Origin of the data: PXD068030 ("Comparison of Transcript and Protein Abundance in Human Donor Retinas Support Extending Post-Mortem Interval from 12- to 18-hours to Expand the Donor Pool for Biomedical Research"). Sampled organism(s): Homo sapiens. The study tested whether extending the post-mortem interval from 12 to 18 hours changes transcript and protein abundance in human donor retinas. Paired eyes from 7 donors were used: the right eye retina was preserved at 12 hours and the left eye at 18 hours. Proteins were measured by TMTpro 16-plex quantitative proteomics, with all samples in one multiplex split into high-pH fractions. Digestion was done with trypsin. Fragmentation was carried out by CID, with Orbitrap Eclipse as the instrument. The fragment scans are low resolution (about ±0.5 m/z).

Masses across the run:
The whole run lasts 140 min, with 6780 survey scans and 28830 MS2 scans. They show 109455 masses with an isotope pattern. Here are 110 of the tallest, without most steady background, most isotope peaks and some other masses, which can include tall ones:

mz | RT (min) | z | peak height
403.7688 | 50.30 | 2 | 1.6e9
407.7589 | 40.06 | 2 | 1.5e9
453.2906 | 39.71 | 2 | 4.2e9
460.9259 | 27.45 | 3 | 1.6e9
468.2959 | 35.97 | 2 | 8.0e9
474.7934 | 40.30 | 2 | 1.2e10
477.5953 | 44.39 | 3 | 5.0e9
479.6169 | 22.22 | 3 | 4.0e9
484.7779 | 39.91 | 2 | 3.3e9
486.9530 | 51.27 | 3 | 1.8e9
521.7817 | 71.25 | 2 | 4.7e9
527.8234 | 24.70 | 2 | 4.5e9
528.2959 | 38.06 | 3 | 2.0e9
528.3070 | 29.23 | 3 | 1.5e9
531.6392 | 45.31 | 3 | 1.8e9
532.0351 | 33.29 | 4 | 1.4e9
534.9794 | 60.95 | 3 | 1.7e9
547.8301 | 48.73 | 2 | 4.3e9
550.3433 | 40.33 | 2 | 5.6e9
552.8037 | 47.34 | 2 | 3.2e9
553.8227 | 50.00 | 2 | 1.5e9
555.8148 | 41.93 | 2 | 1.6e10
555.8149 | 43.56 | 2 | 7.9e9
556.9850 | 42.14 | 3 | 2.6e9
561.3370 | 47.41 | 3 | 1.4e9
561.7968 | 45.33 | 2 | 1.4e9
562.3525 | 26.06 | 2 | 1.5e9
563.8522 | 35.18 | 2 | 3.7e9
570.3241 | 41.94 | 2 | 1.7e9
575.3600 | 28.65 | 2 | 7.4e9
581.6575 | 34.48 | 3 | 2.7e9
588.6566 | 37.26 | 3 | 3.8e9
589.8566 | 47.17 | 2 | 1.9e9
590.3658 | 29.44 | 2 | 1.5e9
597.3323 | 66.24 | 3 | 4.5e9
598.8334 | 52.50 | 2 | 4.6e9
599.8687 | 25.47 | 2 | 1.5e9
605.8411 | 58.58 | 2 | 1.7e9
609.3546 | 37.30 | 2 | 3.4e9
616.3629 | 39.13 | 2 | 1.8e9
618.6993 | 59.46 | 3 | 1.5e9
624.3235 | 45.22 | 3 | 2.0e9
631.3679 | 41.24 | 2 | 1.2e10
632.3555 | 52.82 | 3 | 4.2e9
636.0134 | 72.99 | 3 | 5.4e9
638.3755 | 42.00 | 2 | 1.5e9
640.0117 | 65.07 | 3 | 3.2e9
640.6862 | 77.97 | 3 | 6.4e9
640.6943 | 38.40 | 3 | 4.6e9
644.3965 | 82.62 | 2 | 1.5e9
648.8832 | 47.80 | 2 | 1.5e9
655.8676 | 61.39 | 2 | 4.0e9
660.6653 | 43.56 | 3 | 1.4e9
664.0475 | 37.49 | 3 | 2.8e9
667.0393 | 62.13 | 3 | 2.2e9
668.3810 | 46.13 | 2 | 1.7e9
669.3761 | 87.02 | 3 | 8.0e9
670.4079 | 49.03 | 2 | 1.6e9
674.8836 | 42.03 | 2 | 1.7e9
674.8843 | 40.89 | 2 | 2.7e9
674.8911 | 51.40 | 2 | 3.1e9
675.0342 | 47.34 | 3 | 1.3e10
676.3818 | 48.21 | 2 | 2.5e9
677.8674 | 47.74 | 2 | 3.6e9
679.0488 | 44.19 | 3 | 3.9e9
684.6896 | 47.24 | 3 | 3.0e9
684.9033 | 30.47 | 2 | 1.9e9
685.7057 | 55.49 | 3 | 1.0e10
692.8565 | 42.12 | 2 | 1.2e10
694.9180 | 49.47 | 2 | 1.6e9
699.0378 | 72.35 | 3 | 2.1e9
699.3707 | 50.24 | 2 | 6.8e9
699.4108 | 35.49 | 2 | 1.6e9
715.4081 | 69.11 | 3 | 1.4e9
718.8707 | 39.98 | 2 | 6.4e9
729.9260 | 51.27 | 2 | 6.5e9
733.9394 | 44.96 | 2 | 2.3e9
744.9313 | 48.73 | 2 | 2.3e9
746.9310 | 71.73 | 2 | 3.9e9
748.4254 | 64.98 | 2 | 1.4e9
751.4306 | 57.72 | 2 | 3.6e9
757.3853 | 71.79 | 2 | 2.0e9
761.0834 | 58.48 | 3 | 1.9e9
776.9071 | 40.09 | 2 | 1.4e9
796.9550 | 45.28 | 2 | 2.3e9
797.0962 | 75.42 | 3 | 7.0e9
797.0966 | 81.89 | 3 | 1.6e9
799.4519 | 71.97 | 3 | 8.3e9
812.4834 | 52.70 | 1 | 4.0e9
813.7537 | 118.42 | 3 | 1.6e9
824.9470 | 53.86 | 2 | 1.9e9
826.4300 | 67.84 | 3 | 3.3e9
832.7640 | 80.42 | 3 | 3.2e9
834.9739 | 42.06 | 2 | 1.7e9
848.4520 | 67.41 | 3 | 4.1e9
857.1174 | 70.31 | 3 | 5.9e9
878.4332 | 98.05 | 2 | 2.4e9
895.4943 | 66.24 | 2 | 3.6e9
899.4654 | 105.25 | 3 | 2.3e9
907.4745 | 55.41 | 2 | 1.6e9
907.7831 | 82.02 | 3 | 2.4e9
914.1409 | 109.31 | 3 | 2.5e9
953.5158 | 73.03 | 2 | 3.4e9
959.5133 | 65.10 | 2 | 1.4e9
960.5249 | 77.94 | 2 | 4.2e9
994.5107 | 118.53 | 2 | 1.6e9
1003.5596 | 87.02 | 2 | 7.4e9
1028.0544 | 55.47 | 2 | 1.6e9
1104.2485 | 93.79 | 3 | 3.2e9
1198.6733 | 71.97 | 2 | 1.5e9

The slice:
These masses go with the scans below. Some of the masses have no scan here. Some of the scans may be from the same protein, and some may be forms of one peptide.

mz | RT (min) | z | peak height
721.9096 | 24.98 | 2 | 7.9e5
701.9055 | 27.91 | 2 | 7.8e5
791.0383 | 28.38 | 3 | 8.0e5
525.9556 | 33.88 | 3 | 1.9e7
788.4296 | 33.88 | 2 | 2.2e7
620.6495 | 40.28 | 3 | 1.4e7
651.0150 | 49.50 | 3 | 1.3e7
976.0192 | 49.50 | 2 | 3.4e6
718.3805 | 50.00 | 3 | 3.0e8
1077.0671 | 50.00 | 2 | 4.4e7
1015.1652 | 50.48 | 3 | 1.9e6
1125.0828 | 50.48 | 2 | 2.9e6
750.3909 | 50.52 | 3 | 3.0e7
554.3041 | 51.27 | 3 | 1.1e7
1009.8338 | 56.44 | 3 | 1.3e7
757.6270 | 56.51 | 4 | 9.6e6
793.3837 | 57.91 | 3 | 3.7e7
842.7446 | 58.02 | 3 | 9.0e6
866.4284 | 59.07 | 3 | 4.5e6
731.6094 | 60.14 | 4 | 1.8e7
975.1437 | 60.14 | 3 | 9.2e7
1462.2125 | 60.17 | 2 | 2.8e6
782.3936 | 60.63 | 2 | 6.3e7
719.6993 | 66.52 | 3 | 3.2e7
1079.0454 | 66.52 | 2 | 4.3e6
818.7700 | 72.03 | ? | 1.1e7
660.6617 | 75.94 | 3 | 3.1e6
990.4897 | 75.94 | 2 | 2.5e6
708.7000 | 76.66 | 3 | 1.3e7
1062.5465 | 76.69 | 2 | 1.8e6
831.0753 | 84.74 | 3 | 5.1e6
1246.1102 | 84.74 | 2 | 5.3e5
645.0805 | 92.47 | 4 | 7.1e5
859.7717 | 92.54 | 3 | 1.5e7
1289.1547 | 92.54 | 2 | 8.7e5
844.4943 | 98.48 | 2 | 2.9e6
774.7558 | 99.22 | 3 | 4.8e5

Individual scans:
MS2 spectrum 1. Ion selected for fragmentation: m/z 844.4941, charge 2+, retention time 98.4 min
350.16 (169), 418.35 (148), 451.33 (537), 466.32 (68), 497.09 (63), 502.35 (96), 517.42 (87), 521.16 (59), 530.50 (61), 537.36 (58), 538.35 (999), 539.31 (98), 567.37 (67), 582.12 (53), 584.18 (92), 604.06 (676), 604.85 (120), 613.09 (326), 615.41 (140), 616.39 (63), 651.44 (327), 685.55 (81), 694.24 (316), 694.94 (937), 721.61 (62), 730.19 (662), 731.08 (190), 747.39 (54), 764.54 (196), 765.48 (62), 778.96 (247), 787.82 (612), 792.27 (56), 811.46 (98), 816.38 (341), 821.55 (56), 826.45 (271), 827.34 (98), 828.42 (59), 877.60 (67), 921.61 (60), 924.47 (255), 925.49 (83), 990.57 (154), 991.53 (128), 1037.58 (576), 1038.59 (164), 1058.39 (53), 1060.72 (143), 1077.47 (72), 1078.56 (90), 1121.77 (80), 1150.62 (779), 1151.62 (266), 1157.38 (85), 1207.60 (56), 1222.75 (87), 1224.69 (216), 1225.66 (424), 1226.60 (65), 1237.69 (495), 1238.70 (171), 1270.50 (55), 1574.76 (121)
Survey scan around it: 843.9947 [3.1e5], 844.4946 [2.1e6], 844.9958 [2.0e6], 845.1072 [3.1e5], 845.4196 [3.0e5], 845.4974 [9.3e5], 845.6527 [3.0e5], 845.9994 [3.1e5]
Peaks accounted for: none
Top hit: no reliable match

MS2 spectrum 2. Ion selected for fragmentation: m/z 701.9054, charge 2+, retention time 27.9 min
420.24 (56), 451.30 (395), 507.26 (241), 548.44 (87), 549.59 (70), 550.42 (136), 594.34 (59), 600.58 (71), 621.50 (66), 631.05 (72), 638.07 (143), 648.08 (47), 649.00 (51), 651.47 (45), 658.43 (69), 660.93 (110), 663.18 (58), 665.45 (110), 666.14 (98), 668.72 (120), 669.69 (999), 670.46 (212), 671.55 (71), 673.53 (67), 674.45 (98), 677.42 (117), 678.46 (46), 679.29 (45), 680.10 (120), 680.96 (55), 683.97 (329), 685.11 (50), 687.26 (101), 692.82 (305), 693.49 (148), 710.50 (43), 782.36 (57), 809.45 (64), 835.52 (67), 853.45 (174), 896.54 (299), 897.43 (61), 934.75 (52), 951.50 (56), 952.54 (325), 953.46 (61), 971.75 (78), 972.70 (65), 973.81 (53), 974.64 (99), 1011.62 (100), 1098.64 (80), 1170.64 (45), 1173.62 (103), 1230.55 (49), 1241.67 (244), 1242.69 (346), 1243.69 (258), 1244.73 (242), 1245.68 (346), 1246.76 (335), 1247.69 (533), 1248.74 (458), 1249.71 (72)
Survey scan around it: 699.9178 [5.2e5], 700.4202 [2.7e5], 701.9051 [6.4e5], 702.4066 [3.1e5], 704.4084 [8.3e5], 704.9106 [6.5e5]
Peaks accounted for: 451.30 y1; 550.42 y2; 621.50 y3; 809.45 y5; 896.54 y6; 1011.62 y7; 507.26 b2; 594.34 b3; 782.36 b5; 853.45 b6; 952.54 b7; 677.42 b4-H2O; 835.52 b6-H2O; 692.82 parent-H2O++; 678.46 b4-H2O M+1; 897.43 y6 M+1; 953.46 b7 M+1
Top hit: [+304.2071]-SDSTSAVK[+304.2071], 0.99

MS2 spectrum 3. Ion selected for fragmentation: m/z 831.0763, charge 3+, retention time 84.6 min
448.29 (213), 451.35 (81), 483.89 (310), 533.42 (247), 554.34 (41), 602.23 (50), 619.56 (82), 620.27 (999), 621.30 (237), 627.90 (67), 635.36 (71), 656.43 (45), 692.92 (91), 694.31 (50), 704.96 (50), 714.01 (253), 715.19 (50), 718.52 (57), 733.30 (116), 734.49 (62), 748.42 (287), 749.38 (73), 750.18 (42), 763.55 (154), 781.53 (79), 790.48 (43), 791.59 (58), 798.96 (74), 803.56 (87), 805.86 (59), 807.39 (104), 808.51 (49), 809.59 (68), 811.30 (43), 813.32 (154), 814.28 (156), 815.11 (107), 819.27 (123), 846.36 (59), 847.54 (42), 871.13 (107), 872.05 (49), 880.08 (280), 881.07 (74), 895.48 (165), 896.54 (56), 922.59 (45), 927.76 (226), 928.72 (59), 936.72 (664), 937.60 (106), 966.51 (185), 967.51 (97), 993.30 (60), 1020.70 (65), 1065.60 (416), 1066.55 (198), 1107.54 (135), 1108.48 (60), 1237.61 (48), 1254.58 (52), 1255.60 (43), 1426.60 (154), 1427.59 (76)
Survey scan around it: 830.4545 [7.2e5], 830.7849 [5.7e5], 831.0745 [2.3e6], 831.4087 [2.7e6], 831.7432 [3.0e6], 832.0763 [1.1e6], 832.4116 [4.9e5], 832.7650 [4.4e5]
Peaks accounted for: 448.29 y4; 620.27 y6; 733.30 y7; 846.36 y8; 1107.54 y10; 554.34 y10++; 1254.58 y11; 627.90 y11++; 656.43 y12++; 1426.60 y13; 714.01 y13++; 763.55 y14++; 798.96 y15++; 635.36 b4; 748.42 b5; 895.48 b6; 966.51 b7; 483.89 b7++; 533.42 b8++; 1237.61 b10; 619.56 b10++; 692.92 b11++; 880.08 b14++; 936.72 b15++; 602.23 y6-H2O; 871.13 b14-H2O++; 927.76 b15-H2O++; 1065.60 b8 or y20++; 621.30 y6 M+1; 734.49 y7 M+1; 749.38 b5 M+1; 896.54 b6 M+1; 967.51 b7 M+1; 1108.48 y10 M+1; 1255.60 y11 M+1; 1427.59 y13 M+1
Top hit: [+304.2071]-GDSALFAVN[+0.9840]GFNM[+15.9949]LIN[+0.9840]GGSER, 0.95

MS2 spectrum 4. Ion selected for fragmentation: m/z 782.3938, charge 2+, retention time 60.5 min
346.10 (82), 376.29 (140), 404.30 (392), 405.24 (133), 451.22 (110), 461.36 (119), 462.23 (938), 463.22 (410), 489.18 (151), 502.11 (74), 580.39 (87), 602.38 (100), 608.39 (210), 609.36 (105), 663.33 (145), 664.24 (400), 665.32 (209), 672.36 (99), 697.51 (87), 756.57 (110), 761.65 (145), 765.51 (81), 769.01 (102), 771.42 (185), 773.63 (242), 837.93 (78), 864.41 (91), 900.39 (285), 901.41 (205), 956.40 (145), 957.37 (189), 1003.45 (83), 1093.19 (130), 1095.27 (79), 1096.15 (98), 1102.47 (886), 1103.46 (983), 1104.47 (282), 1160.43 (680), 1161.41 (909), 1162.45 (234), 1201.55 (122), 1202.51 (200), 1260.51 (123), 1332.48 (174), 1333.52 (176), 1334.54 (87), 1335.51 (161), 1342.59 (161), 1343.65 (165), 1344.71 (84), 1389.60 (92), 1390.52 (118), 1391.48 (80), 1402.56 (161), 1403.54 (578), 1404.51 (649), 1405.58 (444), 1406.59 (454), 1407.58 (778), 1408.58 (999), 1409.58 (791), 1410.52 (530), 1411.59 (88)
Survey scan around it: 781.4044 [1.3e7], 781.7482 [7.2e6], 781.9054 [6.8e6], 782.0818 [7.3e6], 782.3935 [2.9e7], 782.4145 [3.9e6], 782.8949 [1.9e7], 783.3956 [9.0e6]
Peaks accounted for: 462.23 y4; 664.24 y6; 956.40 y8; 1103.46 y9; 1160.43 y10; 404.30 b1; 461.36 b2; 608.39 b3; 771.42 b4; 900.39 b5; 1102.47 b7; 1201.55 b8; 1332.48 b9; 1389.60 b10; 346.10 y3-NH3; 376.29 a1; 580.39 a3; 773.63 parent-H2O++; 405.24 b1 M+1; 609.36 b3 M+1; 665.32 y6 M+1; 901.41 b5 M+1; 1104.47 y9 M+1; 1333.52 b9 M+1
Top hit: [+304.2071]-VGFYESDVMGR, 0.99

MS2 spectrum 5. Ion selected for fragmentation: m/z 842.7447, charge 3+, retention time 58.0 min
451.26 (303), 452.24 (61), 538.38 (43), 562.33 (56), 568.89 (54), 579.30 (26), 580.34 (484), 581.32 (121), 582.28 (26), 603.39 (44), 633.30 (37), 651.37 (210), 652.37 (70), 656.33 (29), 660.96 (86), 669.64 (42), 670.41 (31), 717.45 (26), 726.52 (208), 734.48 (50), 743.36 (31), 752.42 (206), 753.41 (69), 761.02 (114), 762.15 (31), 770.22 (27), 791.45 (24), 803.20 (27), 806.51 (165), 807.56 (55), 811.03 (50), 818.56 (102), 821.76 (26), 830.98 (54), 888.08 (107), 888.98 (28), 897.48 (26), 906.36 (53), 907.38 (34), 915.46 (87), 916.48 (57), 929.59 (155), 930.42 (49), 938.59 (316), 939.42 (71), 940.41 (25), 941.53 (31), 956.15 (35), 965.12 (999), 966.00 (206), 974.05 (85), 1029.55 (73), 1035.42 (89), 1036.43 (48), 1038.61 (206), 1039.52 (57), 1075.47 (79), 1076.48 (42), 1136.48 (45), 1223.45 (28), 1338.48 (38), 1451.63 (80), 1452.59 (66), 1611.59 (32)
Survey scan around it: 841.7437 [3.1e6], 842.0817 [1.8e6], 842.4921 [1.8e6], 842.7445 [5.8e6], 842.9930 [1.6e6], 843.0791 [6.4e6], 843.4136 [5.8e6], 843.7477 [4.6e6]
Peaks accounted for: 451.26 y1; 580.34 y2; 651.37 y3; 752.42 y4; 915.46 y5; 1075.47 y6; 538.38 y6++; 811.03 y11++; 656.33 b3; 743.36 b4; 906.36 b5; 1035.42 b6; 1136.48 b7; 1223.45 b8; 1338.48 b9; 1451.63 b10; 726.52 b10++; 1611.59 b11; 806.51 b11++; 888.08 b12++; 938.59 b13++; 974.05 b14++; 1038.61 b15++; 562.33 y2-H2O; 633.30 y3-H2O; 734.48 y4-H2O; 897.48 y5-H2O; 660.96 b9-H2O++; 929.59 b13-H2O++; 965.12 b14-H2O++; 1029.55 b15-H2O++; 452.24 y1 M+1; 581.32 y2 M+1; 753.41 y4 M+1; 907.38 b5 M+1; 916.48 y5 M+1; 1036.43 b6 M+1; 1076.48 y6 M+1; 1452.59 b10 M+1
Top hit: [+304.2071]-STYSYETSDLC[+57.0215]YTAEK[+304.2071], 0.99

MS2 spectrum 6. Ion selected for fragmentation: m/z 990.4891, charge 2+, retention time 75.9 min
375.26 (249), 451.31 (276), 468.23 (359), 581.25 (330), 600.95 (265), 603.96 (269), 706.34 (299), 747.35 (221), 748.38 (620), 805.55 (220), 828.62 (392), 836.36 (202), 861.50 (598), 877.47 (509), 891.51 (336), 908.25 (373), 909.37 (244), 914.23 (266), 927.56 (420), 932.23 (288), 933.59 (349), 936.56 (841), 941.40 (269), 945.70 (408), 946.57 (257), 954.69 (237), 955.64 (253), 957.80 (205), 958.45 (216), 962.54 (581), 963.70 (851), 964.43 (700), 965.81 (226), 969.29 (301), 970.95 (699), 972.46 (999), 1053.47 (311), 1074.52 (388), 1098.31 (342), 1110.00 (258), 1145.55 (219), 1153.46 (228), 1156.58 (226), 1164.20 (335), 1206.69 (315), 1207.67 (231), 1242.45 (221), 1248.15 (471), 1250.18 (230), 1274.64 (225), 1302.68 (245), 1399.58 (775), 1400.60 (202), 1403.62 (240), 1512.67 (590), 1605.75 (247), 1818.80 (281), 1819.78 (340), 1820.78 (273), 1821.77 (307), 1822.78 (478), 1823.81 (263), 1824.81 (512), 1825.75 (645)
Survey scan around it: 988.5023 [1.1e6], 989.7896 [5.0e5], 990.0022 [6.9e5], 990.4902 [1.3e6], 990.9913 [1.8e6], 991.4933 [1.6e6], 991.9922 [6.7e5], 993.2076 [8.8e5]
Peaks accounted for: 375.26 y3; 706.34 y6; 1053.47 y9; 1399.58 y12; 1512.67 y13; 468.23 b1; 581.25 b2; 927.56 b5; 1074.52 b6; 1145.55 b7; 1274.64 b8; 1403.62 b9; 1605.75 b11; 1400.60 y12 M+1
Top hit: [+304.2071]-YISC[+57.0215]VFAEESDLSR, 0.99

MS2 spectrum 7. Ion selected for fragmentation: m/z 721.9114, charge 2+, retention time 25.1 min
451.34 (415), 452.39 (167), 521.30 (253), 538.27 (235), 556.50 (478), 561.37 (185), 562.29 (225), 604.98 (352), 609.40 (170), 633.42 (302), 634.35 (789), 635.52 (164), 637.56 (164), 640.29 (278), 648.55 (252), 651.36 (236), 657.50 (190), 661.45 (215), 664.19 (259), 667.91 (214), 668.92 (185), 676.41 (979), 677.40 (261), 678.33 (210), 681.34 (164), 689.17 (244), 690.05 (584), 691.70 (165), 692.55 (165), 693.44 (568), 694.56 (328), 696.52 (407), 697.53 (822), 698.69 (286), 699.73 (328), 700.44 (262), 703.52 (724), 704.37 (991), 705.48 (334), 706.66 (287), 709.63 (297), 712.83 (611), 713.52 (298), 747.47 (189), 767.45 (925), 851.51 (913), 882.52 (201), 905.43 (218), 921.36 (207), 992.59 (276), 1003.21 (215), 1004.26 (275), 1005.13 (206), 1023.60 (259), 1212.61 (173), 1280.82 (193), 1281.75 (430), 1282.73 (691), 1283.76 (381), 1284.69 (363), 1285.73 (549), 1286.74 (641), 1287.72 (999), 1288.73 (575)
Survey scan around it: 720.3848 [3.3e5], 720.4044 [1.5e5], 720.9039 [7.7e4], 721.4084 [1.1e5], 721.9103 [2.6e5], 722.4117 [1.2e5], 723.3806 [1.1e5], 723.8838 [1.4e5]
Peaks accounted for: 451.34 y1; 538.27 y2; 609.40 y3; 696.52 y4; 767.45 y5; 882.52 y6; 561.37 b3; 676.41 b4; 747.47 b5; 905.43 b7; 992.59 b8; 521.30 y2-NH3; 712.83 parent-H2O++; 452.39 y1 M+1; 677.40 b4 M+1
Top hit: [+304.2071]-NAAN[+0.9840]ASASK[+304.2071], 0.60 or [+304.2071]-N[+0.9840]AANASASK[+304.2071], 0.35
The site of the modification is ambiguous.

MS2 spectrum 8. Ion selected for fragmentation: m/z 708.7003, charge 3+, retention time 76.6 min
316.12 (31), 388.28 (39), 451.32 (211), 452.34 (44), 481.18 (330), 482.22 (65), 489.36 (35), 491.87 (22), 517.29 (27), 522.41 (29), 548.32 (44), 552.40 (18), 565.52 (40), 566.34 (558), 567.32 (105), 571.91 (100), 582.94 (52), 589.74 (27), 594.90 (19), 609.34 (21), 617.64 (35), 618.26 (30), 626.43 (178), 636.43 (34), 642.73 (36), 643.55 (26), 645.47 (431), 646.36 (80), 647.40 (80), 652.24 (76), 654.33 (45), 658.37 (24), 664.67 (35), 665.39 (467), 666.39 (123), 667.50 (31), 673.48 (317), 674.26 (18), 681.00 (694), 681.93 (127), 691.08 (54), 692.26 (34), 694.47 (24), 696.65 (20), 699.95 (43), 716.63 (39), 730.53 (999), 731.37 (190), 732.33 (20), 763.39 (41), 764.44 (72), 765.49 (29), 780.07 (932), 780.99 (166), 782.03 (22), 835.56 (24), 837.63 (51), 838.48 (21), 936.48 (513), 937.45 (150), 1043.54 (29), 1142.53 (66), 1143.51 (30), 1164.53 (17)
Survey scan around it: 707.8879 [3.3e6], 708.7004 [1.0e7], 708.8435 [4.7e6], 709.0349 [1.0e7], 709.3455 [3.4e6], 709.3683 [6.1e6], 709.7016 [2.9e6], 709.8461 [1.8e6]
Peaks accounted for: 451.32 y1; 566.34 y2; 665.39 y3; 764.44 y4; 835.56 y5; 491.87 y6++; 1043.54 b6; 522.41 b6++; 1142.53 b7; 571.91 b7++; 645.47 b8++; 681.00 b9++; 730.53 b10++; 780.07 b11++; 548.32 y2-H2O; 647.40 y3-H2O; 452.34 y1 M+1; 567.32 y2 M+1; 666.39 y3 M+1; 1143.51 b7 M+1
Top hit: [+304.2071]-MEAEDYVM[+15.9949]AVVDK[+304.2071], 0.99

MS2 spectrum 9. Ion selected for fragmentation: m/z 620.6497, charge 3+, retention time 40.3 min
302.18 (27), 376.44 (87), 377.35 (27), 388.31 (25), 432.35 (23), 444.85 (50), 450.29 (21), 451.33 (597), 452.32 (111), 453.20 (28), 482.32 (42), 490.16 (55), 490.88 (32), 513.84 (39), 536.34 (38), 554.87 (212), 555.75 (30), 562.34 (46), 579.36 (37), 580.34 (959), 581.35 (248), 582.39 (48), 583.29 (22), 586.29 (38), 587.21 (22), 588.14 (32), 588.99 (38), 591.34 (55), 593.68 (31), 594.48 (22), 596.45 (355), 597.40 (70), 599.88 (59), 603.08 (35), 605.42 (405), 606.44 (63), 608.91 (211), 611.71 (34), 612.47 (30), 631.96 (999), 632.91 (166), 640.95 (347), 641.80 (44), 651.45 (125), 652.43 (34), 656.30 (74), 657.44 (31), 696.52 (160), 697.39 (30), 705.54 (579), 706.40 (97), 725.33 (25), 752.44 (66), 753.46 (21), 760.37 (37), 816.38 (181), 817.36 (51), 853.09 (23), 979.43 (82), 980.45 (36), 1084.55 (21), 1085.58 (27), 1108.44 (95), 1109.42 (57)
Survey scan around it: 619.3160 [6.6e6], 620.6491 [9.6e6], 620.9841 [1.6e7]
Peaks accounted for: 451.33 y1; 580.34 y2; 651.45 y3; 752.44 y4; 656.30 b3; 816.38 b4; 979.43 b5; 1108.44 b6; 554.87 b6++; 605.42 b7++; 640.95 b8++; 705.54 b9++; 562.34 y2-H2O; 596.45 b7-H2O++; 631.96 b8-H2O++; 696.52 b9-H2O++; 452.32 y1 M+1; 581.35 y2 M+1; 652.43 y3 M+1; 657.44 b3 M+1; 753.46 y4 M+1; 817.36 b4 M+1; 980.45 b5 M+1; 1109.42 b6 M+1
Top hit: [+304.2071]-STYC[+57.0215]YETAEK[+304.2071], 0.99

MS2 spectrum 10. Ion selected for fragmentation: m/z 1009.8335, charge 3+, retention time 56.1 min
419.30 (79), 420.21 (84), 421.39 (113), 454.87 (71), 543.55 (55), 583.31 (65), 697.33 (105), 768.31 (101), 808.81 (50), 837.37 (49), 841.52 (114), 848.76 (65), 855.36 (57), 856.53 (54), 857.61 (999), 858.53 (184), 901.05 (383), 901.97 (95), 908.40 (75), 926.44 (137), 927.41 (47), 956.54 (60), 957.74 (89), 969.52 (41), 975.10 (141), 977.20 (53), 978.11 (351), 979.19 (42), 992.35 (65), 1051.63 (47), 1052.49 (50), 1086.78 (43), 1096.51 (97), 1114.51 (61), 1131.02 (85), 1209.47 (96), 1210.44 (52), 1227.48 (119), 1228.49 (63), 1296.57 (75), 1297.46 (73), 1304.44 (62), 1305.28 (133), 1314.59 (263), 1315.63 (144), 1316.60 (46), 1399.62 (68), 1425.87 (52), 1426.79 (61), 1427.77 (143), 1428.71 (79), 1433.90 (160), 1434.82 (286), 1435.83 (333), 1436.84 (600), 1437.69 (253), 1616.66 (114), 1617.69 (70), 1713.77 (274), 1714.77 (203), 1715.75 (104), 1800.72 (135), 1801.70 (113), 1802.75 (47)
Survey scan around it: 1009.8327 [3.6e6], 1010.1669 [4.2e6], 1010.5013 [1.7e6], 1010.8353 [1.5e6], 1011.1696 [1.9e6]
Peaks accounted for: 841.52 y4; 421.39 y4++; 956.54 y5; 1616.66 y11; 808.81 y11++; 1713.77 y12; 857.61 y12++; 1800.72 y13; 901.05 y13++; 957.74 y14++; 1051.63 y16++; 1131.02 y18++; 1304.44 y21++; 420.21 b1; 583.31 b2; 697.33 b3; 768.31 b4; 855.36 b5; 926.44 b6; 1114.51 b8; 1227.48 b9; 1314.59 b10; 837.37 b5-H2O; 908.40 b6-H2O; 1096.51 b8-H2O; 1209.47 b9-H2O; 1296.57 b10-H2O; 927.41 b6 M+1; 1228.49 b9 M+1; 1297.46 b10-H2O M+1; 1315.63 b10 M+1; 1617.69 y11 M+1; 1714.77 y12 M+1; 1801.70 y13 M+1
Top hit: [+304.2071]-DYNASASTISPPSSMEEDK[+304.2071]FSR, 0.99

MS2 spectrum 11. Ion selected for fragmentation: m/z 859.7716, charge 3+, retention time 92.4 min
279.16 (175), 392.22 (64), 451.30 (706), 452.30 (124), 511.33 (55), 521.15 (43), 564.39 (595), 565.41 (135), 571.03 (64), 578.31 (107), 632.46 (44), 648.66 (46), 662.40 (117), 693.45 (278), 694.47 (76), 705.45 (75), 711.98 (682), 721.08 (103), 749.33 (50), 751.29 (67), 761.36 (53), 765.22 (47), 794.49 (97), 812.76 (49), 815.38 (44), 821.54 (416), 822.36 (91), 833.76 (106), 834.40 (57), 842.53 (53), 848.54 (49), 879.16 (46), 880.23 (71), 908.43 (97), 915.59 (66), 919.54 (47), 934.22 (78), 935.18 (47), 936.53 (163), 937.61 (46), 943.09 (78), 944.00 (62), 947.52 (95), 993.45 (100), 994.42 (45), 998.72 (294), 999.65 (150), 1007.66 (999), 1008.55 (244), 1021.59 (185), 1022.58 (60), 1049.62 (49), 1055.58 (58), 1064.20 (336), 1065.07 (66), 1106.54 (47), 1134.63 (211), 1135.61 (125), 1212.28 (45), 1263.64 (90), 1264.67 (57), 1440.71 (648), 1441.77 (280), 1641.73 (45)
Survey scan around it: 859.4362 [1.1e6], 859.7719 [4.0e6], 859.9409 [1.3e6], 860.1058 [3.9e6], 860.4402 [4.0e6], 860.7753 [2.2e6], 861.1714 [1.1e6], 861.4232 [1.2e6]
Peaks accounted for: 451.30 y1; 564.39 y2; 693.45 y3; 821.54 y4; 936.53 y5; 1049.62 y6; 392.22 b1; 578.31 b2; 794.49 b4; 908.43 b5; 1021.59 b6; 1134.63 b7; 1263.64 b8; 632.46 b8++; 1641.73 b11; 879.16 b12++; 1007.66 b14++; 1064.20 b15++; 919.54 y5-NH3; 998.72 b14-H2O++; 993.45 a6; 452.30 y1 M+1; 565.41 y2 M+1; 694.47 y3 M+1; 822.36 y4 M+1; 937.61 y5 M+1; 1022.58 b6 M+1; 1135.61 b7 M+1; 1264.67 b8 M+1
Top hit: [+304.2071]-SWDTNLIEC[+47.9847]NLDQELK[+304.2071], 0.85

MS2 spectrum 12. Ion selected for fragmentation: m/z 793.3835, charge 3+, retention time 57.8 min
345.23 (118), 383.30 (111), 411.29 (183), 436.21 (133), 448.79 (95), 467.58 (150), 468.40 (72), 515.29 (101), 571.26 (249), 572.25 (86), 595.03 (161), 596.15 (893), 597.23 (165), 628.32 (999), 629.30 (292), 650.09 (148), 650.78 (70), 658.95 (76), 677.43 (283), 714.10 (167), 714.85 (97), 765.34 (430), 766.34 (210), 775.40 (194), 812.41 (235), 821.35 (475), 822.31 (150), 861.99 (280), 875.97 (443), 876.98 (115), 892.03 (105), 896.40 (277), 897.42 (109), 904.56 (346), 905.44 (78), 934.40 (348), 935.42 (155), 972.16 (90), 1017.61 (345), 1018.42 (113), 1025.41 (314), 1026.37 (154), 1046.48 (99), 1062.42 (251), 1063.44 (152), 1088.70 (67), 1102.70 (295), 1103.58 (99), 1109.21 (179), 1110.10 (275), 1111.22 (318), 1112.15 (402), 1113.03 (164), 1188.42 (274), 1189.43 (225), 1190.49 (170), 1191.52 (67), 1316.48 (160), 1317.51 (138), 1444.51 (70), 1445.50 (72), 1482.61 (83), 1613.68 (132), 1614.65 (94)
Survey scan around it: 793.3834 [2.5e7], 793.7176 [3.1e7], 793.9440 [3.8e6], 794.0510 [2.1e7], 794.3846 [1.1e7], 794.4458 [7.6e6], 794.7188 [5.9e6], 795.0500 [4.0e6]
Peaks accounted for: 345.23 y3; 571.26 y5; 628.32 y6; 765.34 y7; 383.30 y7++; 896.40 y8; 448.79 y8++; 1025.41 y9; 1188.42 y10; 1316.48 y11; 658.95 y11++; 1444.51 y12; 892.03 y15++; 972.16 y16++; 436.21 b1; 596.15 b2; 821.35 b4; 411.29 b4++; 934.40 b5; 1062.42 b6; 677.43 b8++; 1482.61 b9; 1613.68 b10; 875.97 b11++; 904.56 b12++; 1017.61 b14++; 1102.70 b16++; 595.03 y10++ or y15+++; 572.25 y5 M+1; 597.23 b2 M+1; 629.30 y6 M+1; 766.34 y7 M+1; 822.31 b4 M+1; 897.42 y8 M+1; 935.42 b5 M+1; 1026.37 y9 M+1; 1063.44 b6 M+1; 1189.43 y10 M+1; 1317.51 y11 M+1; 1445.50 y12 M+1; 1614.65 b10 M+1
Top hit: [+304.2071]-MC[+57.0215]PQLQQYEMHGPEGLR, 0.99

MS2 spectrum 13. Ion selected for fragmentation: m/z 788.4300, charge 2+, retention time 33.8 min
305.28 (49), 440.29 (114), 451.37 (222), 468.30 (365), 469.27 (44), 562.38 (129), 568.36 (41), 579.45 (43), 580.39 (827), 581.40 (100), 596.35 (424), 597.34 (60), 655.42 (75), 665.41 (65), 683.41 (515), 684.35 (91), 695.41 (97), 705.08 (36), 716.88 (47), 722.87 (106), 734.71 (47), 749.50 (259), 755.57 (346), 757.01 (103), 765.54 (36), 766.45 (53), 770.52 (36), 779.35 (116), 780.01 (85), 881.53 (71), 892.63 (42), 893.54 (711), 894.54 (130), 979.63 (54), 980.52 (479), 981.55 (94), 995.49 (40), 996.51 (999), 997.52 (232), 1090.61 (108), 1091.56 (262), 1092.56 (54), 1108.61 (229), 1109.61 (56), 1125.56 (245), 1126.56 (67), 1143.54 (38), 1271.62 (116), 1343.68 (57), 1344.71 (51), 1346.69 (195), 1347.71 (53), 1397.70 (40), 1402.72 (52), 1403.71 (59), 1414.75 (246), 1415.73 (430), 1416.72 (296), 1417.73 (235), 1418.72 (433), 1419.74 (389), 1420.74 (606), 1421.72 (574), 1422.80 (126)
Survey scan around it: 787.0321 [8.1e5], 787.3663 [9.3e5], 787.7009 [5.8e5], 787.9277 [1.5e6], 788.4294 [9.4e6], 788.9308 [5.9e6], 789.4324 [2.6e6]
Peaks accounted for: 451.37 y1; 580.39 y2; 695.41 y3; 893.54 y5; 980.52 y6; 1108.61 y7; 468.30 b1; 596.35 b2; 683.41 b3; 881.53 b5; 996.51 b6; 1125.56 b7; 562.38 y2-H2O; 1090.61 y7-H2O; 1091.56 y7-NH3; 579.45 b2-NH3; 665.41 b3-H2O; 979.63 b6-NH3; 440.29 a1; 568.36 a2; 655.42 a3; 469.27 b1 M+1; 581.40 y2 M+1; 597.34 b2 M+1; 684.35 b3 M+1; 894.54 y5 M+1; 981.55 y6 M+1; 997.52 b6 M+1; 1092.56 y7-NH3 M+1; 1109.61 y7 M+1; 1126.56 b7 M+1
Top hit: [+304.2071]-YQSPTDEK[+304.2071], 0.99

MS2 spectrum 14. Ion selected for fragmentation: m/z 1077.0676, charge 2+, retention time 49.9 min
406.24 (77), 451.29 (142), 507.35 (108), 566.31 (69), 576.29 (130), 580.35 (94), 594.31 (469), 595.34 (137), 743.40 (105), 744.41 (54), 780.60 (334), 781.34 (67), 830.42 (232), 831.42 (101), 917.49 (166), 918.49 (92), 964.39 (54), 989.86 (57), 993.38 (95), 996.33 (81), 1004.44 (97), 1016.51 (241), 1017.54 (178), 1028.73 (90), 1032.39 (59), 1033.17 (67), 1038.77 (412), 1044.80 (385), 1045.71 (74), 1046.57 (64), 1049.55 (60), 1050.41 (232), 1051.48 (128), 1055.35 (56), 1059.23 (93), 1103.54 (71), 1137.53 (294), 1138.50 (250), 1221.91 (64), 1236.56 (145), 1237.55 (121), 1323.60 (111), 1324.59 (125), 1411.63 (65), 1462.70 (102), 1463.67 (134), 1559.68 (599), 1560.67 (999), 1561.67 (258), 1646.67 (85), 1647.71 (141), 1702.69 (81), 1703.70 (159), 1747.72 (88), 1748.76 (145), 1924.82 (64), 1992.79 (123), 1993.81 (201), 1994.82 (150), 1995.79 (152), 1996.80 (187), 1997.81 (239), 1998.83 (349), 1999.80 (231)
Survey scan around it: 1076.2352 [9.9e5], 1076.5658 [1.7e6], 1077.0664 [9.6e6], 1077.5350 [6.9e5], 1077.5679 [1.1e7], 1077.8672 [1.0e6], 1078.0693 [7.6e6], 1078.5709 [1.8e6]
Peaks accounted for: 451.29 y1; 580.35 y2; 743.40 y3; 830.42 y4; 993.38 y5; 1050.41 y6; 1137.53 y7; 1236.56 y8; 1462.70 y10; 1559.68 y11; 780.60 y11++; 1646.67 y12; 1747.72 y13; 406.24 b1; 507.35 b2; 594.31 b3; 917.49 b6; 1016.51 b7; 1103.54 b8; 1323.60 b10; 1702.69 b13; 1032.39 y6-H2O; 576.29 b3-H2O; 566.31 a3; 595.34 b3 M+1; 744.41 y3 M+1; 831.42 y4 M+1; 918.49 b6 M+1; 1017.54 b7 M+1; 1051.48 y6 M+1; 1138.50 y7 M+1; 1237.55 y8 M+1
Top hit: [+304.2071]-TTSPPEVSGYSYEK[+304.2071], 0.99

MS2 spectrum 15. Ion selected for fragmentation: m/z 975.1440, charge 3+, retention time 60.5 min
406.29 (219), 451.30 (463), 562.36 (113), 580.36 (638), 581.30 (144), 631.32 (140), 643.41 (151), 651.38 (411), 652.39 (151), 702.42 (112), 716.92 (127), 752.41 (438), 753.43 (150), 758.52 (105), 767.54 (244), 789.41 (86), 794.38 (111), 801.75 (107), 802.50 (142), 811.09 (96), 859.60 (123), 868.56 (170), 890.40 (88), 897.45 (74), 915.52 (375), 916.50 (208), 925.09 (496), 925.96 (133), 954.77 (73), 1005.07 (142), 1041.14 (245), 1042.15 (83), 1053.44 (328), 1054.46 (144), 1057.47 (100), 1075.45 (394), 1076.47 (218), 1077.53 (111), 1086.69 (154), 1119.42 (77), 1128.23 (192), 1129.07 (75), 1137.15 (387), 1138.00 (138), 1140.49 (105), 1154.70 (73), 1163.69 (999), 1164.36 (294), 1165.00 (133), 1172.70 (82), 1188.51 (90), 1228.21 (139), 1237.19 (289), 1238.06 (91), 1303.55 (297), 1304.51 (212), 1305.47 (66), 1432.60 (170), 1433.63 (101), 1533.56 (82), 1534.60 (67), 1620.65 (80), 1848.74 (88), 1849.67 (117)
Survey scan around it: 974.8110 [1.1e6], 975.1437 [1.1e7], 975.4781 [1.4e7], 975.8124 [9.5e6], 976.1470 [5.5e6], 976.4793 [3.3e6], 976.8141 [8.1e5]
Against scan 5, this peptide measures about 397.20 Da heavier. Recurring here: that scan's y1, y2, y3, y4, y5 and y6. Moved by the same mass: scan 5's b3 to 1053.44 (b7 here), b4 to 1140.49 (b8 here), b6 to 1432.60 (b10 here), b7 to 1533.56 (b11 here), b10 to 1848.74 (b14 here).
Peaks accounted for: 451.30 y1; 580.36 y2; 651.38 y3; 752.41 y4; 915.52 y5; 1075.45 y6; 1188.51 y7; 406.29 b1; 631.32 b3; 702.42 b4; 789.41 b5; 890.40 b6; 1053.44 b7; 1140.49 b8; 1432.60 b10; 716.92 b10++; 1533.56 b11; 767.54 b11++; 868.56 b13++; 1848.74 b14; 925.09 b14++; 1005.07 b15++; 1086.69 b16++; 1137.15 b17++; 1172.70 b18++; 1237.19 b19++; 562.36 y2-H2O; 897.45 y5-H2O; 1057.47 y6-H2O; 758.52 b11-H2O++; 859.60 b13-H2O++; 1128.23 b17-H2O++; 1163.69 b18-H2O++; 1228.21 b19-H2O++; 801.75 b12-H2O++ or y11-H2O++; 811.09 y11++ or b12++; 1303.55 y8 or b9; 581.30 y2 M+1; 652.39 y3 M+1; 753.43 y4 M+1; 916.50 y5 M+1; 1054.46 b7 M+1; 1076.47 y6 M+1; 1433.63 b10 M+1; 1534.60 b11 M+1; 1849.67 b14 M+1
Top hit: [+304.2071]-TPQASTYSYETSDLC[+57.0215]YTAEK[+304.2071], 0.99

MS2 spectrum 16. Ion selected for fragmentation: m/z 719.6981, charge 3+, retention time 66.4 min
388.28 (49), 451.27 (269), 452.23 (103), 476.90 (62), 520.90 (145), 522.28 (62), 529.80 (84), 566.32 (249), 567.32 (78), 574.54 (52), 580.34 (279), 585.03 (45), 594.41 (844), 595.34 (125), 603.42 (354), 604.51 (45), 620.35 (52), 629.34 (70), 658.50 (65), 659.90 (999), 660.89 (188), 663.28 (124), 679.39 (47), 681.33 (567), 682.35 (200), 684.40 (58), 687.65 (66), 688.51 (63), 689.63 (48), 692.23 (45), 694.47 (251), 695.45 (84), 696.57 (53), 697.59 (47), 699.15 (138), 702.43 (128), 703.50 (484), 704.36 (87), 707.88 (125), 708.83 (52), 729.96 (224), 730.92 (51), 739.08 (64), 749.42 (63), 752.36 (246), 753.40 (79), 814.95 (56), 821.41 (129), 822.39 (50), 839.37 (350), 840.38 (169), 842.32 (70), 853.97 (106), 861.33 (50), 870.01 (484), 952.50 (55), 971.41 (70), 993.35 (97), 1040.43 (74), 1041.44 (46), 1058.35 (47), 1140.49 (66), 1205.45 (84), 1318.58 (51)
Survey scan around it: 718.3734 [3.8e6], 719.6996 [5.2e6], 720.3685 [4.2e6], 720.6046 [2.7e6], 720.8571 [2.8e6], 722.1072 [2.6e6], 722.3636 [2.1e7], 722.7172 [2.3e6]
Peaks accounted for: 451.27 y1; 566.32 y2; 681.33 y3; 752.36 y4; 839.37 y5; 952.50 y6; 476.90 y6++; 658.50 y9++; 679.39 b4; 842.32 b5; 971.41 b6; 1058.35 b7; 529.80 b7++; 1205.45 b8; 603.42 b8++; 1318.58 b9; 659.90 b9++; 703.50 b10++; 853.97 b13++; 663.28 y3-H2O; 821.41 y5-H2O; 1040.43 b7-H2O; 520.90 b7-H2O++; 694.47 b10-H2O++; 729.96 b11-H2O++; 580.34 a3; 452.23 y1 M+1; 567.32 y2 M+1; 682.35 y3 M+1; 753.40 y4 M+1; 840.38 y5 M+1; 1041.44 b7-H2O M+1
Top hit: [+304.2071]-SESAYESFLSADDK[+304.2071], 0.99

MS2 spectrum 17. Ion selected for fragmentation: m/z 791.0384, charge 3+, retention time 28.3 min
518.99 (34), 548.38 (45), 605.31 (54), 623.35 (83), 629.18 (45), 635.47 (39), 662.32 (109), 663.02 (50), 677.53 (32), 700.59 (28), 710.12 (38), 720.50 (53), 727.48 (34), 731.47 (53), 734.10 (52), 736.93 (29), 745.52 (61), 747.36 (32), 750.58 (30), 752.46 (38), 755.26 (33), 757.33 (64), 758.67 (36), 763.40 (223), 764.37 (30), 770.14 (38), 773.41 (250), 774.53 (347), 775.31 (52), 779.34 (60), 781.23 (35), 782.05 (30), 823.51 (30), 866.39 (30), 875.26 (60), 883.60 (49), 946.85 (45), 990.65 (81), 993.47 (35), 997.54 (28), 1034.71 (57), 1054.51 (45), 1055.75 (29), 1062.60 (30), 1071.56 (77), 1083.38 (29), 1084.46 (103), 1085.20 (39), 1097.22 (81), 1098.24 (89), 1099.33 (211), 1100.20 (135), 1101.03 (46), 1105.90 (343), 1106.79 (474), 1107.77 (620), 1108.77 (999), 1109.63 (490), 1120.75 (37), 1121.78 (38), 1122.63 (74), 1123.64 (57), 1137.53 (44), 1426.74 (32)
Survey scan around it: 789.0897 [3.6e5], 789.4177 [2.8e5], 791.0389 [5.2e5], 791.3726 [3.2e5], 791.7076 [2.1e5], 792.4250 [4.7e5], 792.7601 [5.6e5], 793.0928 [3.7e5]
Peaks accounted for: 752.46 y7; 1097.22 y12; 990.65 y22++; 623.35 b4; 720.50 b5; 883.60 b6; 997.54 b8; 1054.51 b9; 1099.33 b22++; 605.31 b4-H2O
Top hit: [+304.2071]-SSGSPYGGGYGSGGGSGGYGSRR, 0.90

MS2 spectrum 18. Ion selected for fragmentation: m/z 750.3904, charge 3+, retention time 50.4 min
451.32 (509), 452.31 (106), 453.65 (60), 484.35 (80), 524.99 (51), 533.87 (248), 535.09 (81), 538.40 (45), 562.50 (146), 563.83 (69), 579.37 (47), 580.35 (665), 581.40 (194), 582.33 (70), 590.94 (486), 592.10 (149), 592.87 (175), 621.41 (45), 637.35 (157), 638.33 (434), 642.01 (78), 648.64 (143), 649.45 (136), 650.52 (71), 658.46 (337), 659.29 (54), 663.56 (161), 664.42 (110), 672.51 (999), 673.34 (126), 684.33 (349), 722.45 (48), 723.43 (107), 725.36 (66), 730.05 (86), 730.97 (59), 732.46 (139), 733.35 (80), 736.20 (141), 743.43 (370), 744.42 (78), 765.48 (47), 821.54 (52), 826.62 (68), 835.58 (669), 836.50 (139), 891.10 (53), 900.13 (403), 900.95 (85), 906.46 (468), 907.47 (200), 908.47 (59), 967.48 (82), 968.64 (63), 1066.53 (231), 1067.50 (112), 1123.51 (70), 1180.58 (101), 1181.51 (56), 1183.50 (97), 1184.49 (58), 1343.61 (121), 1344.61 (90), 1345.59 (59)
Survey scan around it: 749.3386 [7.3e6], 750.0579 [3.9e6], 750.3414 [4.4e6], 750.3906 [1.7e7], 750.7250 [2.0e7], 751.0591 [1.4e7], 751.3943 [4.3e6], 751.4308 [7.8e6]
Peaks accounted for: 451.32 y1; 580.35 y2; 743.43 y3; 906.46 y4; 453.65 y4++; 563.83 y6++; 1183.50 y7; 642.01 y8++; 765.48 b4; 967.48 b6; 484.35 b6++; 1066.53 b7; 533.87 b7++; 1123.51 b8; 562.50 b8++; 1180.58 b9; 590.94 b9++; 1343.61 b10; 672.51 b10++; 835.58 b12++; 900.13 b13++; 725.36 y3-H2O; 663.56 b10-H2O++; 891.10 b13-H2O++; 452.31 y1 M+1; 581.40 y2 M+1; 744.42 y3 M+1; 907.47 y4 M+1; 968.64 b6 M+1; 1067.50 b7 M+1; 1181.51 b9 M+1; 1184.49 y7 M+1; 1344.61 b10 M+1
Top hit: [+304.2071]-TTR[+0.9840]TSDVGGYYYEK[+304.2071], 0.90

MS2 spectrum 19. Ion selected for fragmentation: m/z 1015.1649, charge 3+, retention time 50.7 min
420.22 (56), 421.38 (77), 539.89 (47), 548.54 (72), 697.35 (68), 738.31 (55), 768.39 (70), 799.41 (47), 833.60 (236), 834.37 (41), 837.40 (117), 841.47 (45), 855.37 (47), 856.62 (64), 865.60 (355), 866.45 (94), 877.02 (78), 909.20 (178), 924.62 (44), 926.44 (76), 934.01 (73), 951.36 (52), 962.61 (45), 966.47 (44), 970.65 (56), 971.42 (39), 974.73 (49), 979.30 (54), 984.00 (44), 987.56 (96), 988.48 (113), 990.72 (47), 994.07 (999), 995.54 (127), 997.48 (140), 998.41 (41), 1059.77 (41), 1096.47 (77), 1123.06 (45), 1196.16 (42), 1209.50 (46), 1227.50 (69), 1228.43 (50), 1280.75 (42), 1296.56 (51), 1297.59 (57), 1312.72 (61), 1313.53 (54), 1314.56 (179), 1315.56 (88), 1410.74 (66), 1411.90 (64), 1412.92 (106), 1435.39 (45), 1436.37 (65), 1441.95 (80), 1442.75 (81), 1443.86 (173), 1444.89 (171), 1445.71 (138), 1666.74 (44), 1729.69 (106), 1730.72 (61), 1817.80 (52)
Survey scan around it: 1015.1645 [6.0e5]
Against scan 10, this peptide measures about 15.99 Da heavier. Recurring here: that scan's b1, b5, b6, b9, b10, y4 and y4++. Shifted by that mass, divided by the ion's charge: scan 10's y12 to 1729.69, y12++ to 865.60, y13++ to 909.20, y16++ to 1059.77, y21++ to 1312.72.
Peaks accounted for: 841.47 y4; 421.38 y4++; 1729.69 y12; 865.60 y12++; 909.20 y13++; 1059.77 y16++; 1312.72 y21++; 420.22 b1; 855.37 b5; 926.44 b6; 1227.50 b9; 1314.56 b10; 1435.39 b21++; 837.40 b5-H2O; 995.54 b7-H2O; 1096.47 b8-H2O; 1209.50 b9-H2O; 1296.56 b10-H2O; 1297.59 b10-NH3; 1228.43 b9 M+1; 1315.56 b10 M+1; 1730.72 y12 M+1
Top hit: [+304.2071]-DYNASASTISPPSSM[+15.9949]EEDK[+304.2071]FSR, 0.90

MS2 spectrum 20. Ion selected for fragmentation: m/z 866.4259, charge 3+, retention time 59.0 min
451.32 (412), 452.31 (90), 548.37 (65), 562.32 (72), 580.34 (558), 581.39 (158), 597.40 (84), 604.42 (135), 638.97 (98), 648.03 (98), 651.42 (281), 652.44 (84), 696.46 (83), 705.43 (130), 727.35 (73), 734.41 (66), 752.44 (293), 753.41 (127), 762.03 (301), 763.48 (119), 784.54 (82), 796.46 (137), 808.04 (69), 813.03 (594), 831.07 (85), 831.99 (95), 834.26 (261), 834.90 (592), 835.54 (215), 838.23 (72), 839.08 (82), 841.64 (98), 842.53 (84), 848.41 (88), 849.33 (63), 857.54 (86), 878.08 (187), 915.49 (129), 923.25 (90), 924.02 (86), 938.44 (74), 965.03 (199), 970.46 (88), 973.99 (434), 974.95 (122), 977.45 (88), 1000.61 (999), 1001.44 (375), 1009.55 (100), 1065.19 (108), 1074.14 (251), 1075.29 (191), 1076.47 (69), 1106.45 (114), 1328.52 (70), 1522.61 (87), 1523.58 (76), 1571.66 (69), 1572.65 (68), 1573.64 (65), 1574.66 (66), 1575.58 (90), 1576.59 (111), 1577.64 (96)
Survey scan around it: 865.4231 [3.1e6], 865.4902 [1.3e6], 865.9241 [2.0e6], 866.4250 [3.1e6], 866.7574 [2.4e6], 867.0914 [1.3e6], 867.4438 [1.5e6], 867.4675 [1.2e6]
Relative to scan 5, this peptide measures about 71.04 Da heavier. Shared peaks include that scan's y1, y2, y3, y4 and y5. Moved by the same mass, divided by the ion's charge: that scan's b3 to 727.35 (b4 here), b5 to 977.45 (b6 here), b6 to 1106.45 (b7 here), b10 to 1522.61 (b11 here), b10++ to 762.03 (b11++ here).
Peaks accounted for: 451.32 y1; 580.34 y2; 651.42 y3; 752.44 y4; 915.49 y5; 727.35 b4; 977.45 b6; 1106.45 b7; 604.42 b8++; 648.03 b9++; 705.43 b10++; 1522.61 b11; 762.03 b11++; 923.25 b13++; 973.99 b14++; 1009.55 b15++; 1074.14 b16++; 562.32 y2-H2O; 734.41 y4-H2O; 796.46 b5-H2O; 638.97 b9-H2O++; 965.03 b14-H2O++; 1000.61 b15-H2O++; 1065.19 b16-H2O++; 452.31 y1 M+1; 581.39 y2 M+1; 753.41 y4 M+1; 1523.58 b11 M+1
Top hit: [+304.2071]-ASTYSYETSDLC[+57.0215]YTAEK[+304.2071], 0.99

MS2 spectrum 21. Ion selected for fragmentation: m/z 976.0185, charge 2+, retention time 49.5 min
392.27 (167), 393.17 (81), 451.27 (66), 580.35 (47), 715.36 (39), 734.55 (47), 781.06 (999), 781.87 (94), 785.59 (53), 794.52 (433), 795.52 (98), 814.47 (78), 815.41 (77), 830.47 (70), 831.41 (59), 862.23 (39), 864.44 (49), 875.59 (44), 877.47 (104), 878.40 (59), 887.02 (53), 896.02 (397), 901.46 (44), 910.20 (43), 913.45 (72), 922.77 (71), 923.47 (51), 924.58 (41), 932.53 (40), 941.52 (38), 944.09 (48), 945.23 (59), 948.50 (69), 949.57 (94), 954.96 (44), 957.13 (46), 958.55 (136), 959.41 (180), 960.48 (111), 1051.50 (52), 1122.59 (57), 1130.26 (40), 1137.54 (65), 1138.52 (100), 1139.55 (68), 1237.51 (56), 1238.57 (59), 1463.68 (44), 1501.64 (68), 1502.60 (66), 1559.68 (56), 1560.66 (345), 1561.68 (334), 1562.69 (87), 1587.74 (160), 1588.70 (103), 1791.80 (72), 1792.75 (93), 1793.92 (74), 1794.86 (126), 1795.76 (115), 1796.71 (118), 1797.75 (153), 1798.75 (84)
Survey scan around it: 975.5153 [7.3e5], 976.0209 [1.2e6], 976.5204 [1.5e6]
Compared with scan 14, the neutral mass is about 202.10 Da lighter. Shared peaks include that scan's y1, y2, y4, y7 and y11. Shifted by that mass: that scan's b3 to 392.27 (b1 here), b6 to 715.36 (b4 here), b7 to 814.47 (b5 here), b8 to 901.46 (b6 here).
Peaks accounted for: 451.27 y1; 580.35 y2; 830.47 y4; 1137.54 y7; 1559.68 y11; 392.27 b1; 715.36 b4; 814.47 b5; 901.46 b6; 958.55 b7
Top hit: [+304.2071]-SPPEVSGYSYEK[+304.2071], 0.90

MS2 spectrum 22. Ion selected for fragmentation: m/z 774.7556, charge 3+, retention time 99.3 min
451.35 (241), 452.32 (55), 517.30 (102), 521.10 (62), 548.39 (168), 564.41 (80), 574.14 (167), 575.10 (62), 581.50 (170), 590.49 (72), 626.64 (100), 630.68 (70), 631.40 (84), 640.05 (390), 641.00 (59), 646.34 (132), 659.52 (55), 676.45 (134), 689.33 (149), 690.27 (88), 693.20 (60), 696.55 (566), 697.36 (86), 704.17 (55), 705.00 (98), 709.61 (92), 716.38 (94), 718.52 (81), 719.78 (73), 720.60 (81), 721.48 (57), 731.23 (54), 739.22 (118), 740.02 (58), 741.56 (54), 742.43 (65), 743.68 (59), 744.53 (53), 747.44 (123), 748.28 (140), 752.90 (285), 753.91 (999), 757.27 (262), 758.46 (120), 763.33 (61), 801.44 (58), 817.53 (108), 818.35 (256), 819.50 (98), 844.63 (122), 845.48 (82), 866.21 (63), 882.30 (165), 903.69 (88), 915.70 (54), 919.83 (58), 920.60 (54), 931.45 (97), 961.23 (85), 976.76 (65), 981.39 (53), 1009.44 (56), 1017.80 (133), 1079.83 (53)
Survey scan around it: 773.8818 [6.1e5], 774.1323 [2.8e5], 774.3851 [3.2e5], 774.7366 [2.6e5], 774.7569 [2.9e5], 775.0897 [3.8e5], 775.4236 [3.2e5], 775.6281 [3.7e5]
Peaks accounted for: 574.14 y5; 689.33 y6; 818.35 y7; 931.45 y8; 646.34 b3; 640.05 b9++; 696.55 b10++; 752.90 b11++; 817.53 b12++; 961.23 b15++; 1017.80 b16++; 517.30 b2 or y4; 903.69 b14++ or y16++; 575.10 y5 M+1; 690.27 y6 M+1; 819.50 y7 M+1
Top hit: [+304.2071]-IVEVFGTEVLLEN[+0.9840]GDINR, 0.85

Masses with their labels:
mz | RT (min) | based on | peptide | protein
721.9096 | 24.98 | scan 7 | [+304.2071]-NAAN[+0.9840]ASASK[+304.2071] (site uncertain) | MAP1B
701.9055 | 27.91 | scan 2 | [+304.2071]-SDSTSAVK[+304.2071] | MAP1B
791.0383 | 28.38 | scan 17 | [+304.2071]-SSGSPYGGGYGSGGGSGGYGSRR | HNRNPA3
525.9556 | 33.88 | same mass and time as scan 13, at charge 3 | [+304.2071]-YQSPTDEK[+304.2071] | MAP1B
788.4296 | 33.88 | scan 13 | [+304.2071]-YQSPTDEK[+304.2071] | MAP1B
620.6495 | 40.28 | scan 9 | [+304.2071]-STYC[+57.0215]YETAEK[+304.2071] | MAP1B
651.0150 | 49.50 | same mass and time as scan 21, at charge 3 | [+304.2071]-SPPEVSGYSYEK[+304.2071] | MAP1B
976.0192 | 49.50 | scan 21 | [+304.2071]-SPPEVSGYSYEK[+304.2071] | MAP1B
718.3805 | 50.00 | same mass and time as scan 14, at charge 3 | [+304.2071]-TTSPPEVSGYSYEK[+304.2071] | MAP1B
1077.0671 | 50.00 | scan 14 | [+304.2071]-TTSPPEVSGYSYEK[+304.2071] | MAP1B
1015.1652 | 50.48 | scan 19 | [+304.2071]-DYNASASTISPPSSM[+15.9949]EEDK[+304.2071]FSR | MAP1B
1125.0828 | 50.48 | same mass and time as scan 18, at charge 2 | [+304.2071]-TTR[+0.9840]TSDVGGYYYEK[+304.2071] | MAP1B
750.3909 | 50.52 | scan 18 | [+304.2071]-TTR[+0.9840]TSDVGGYYYEK[+304.2071] | MAP1B
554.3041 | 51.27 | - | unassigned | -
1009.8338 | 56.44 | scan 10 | [+304.2071]-DYNASASTISPPSSMEEDK[+304.2071]FSR | MAP1B
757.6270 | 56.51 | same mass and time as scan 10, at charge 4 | [+304.2071]-DYNASASTISPPSSMEEDK[+304.2071]FSR | MAP1B
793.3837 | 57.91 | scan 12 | [+304.2071]-MC[+57.0215]PQLQQYEMHGPEGLR | A2M
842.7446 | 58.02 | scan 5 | [+304.2071]-STYSYETSDLC[+57.0215]YTAEK[+304.2071] | MAP1B
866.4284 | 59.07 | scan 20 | [+304.2071]-ASTYSYETSDLC[+57.0215]YTAEK[+304.2071] | MAP1B
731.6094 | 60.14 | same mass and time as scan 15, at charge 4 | [+304.2071]-TPQASTYSYETSDLC[+57.0215]YTAEK[+304.2071] | MAP1B
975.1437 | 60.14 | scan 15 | [+304.2071]-TPQASTYSYETSDLC[+57.0215]YTAEK[+304.2071] | MAP1B
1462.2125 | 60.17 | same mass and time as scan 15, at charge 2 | [+304.2071]-TPQASTYSYETSDLC[+57.0215]YTAEK[+304.2071] | MAP1B
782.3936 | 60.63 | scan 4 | [+304.2071]-VGFYESDVMGR | A2M
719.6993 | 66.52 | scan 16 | [+304.2071]-SESAYESFLSADDK[+304.2071] | MAP1B
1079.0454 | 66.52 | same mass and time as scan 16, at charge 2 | [+304.2071]-SESAYESFLSADDK[+304.2071] | MAP1B
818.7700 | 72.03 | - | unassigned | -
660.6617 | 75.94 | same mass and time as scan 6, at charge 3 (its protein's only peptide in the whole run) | [+304.2071]-YISC[+57.0215]VFAEESDLSR | GTF3C1 (rests on one peptide)
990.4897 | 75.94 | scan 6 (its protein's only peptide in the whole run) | [+304.2071]-YISC[+57.0215]VFAEESDLSR | GTF3C1 (rests on one peptide)
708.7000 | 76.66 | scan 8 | [+304.2071]-MEAEDYVM[+15.9949]AVVDK[+304.2071] | MAP1B
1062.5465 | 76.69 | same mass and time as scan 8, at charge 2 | [+304.2071]-MEAEDYVM[+15.9949]AVVDK[+304.2071] | MAP1B
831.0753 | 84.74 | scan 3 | [+304.2071]-GDSALFAVN[+0.9840]GFNM[+15.9949]LIN[+0.9840]GGSER | MAP1B
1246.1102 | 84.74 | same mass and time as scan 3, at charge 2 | [+304.2071]-GDSALFAVN[+0.9840]GFNM[+15.9949]LIN[+0.9840]GGSER | MAP1B
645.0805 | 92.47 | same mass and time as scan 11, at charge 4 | [+304.2071]-SWDTNLIEC[+47.9847]NLDQELK[+304.2071] | MAP1B
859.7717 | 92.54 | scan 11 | [+304.2071]-SWDTNLIEC[+47.9847]NLDQELK[+304.2071] | MAP1B
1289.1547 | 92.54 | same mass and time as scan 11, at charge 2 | [+304.2071]-SWDTNLIEC[+47.9847]NLDQELK[+304.2071] | MAP1B
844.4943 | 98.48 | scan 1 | unassigned | -
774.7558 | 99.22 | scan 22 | [+304.2071]-IVEVFGTEVLLEN[+0.9840]GDINR | DCAKD

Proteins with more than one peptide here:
- Scans 2, 3, 5, 7, 8, 9, 10, 11, 13, 14, 15, 16, 18, 19, 20 and 21: 15 peptides of Microtubule-associated protein 1B (MAP1B, P46821). These scans cover residues 65-80, 270-290, 1039-1051, 1199-1220, 1337-1344, 1406-1419, 1801-1808, 1895-1908, 1963-1976, 2038-2047, 2051-2070 and 2322-2330 of its 2468 residues.
- Scans 4 and 12: 2 peptides of Alpha-2-macroglobulin (A2M, P01023). These scans cover residues 688-715 of its 1474 residues.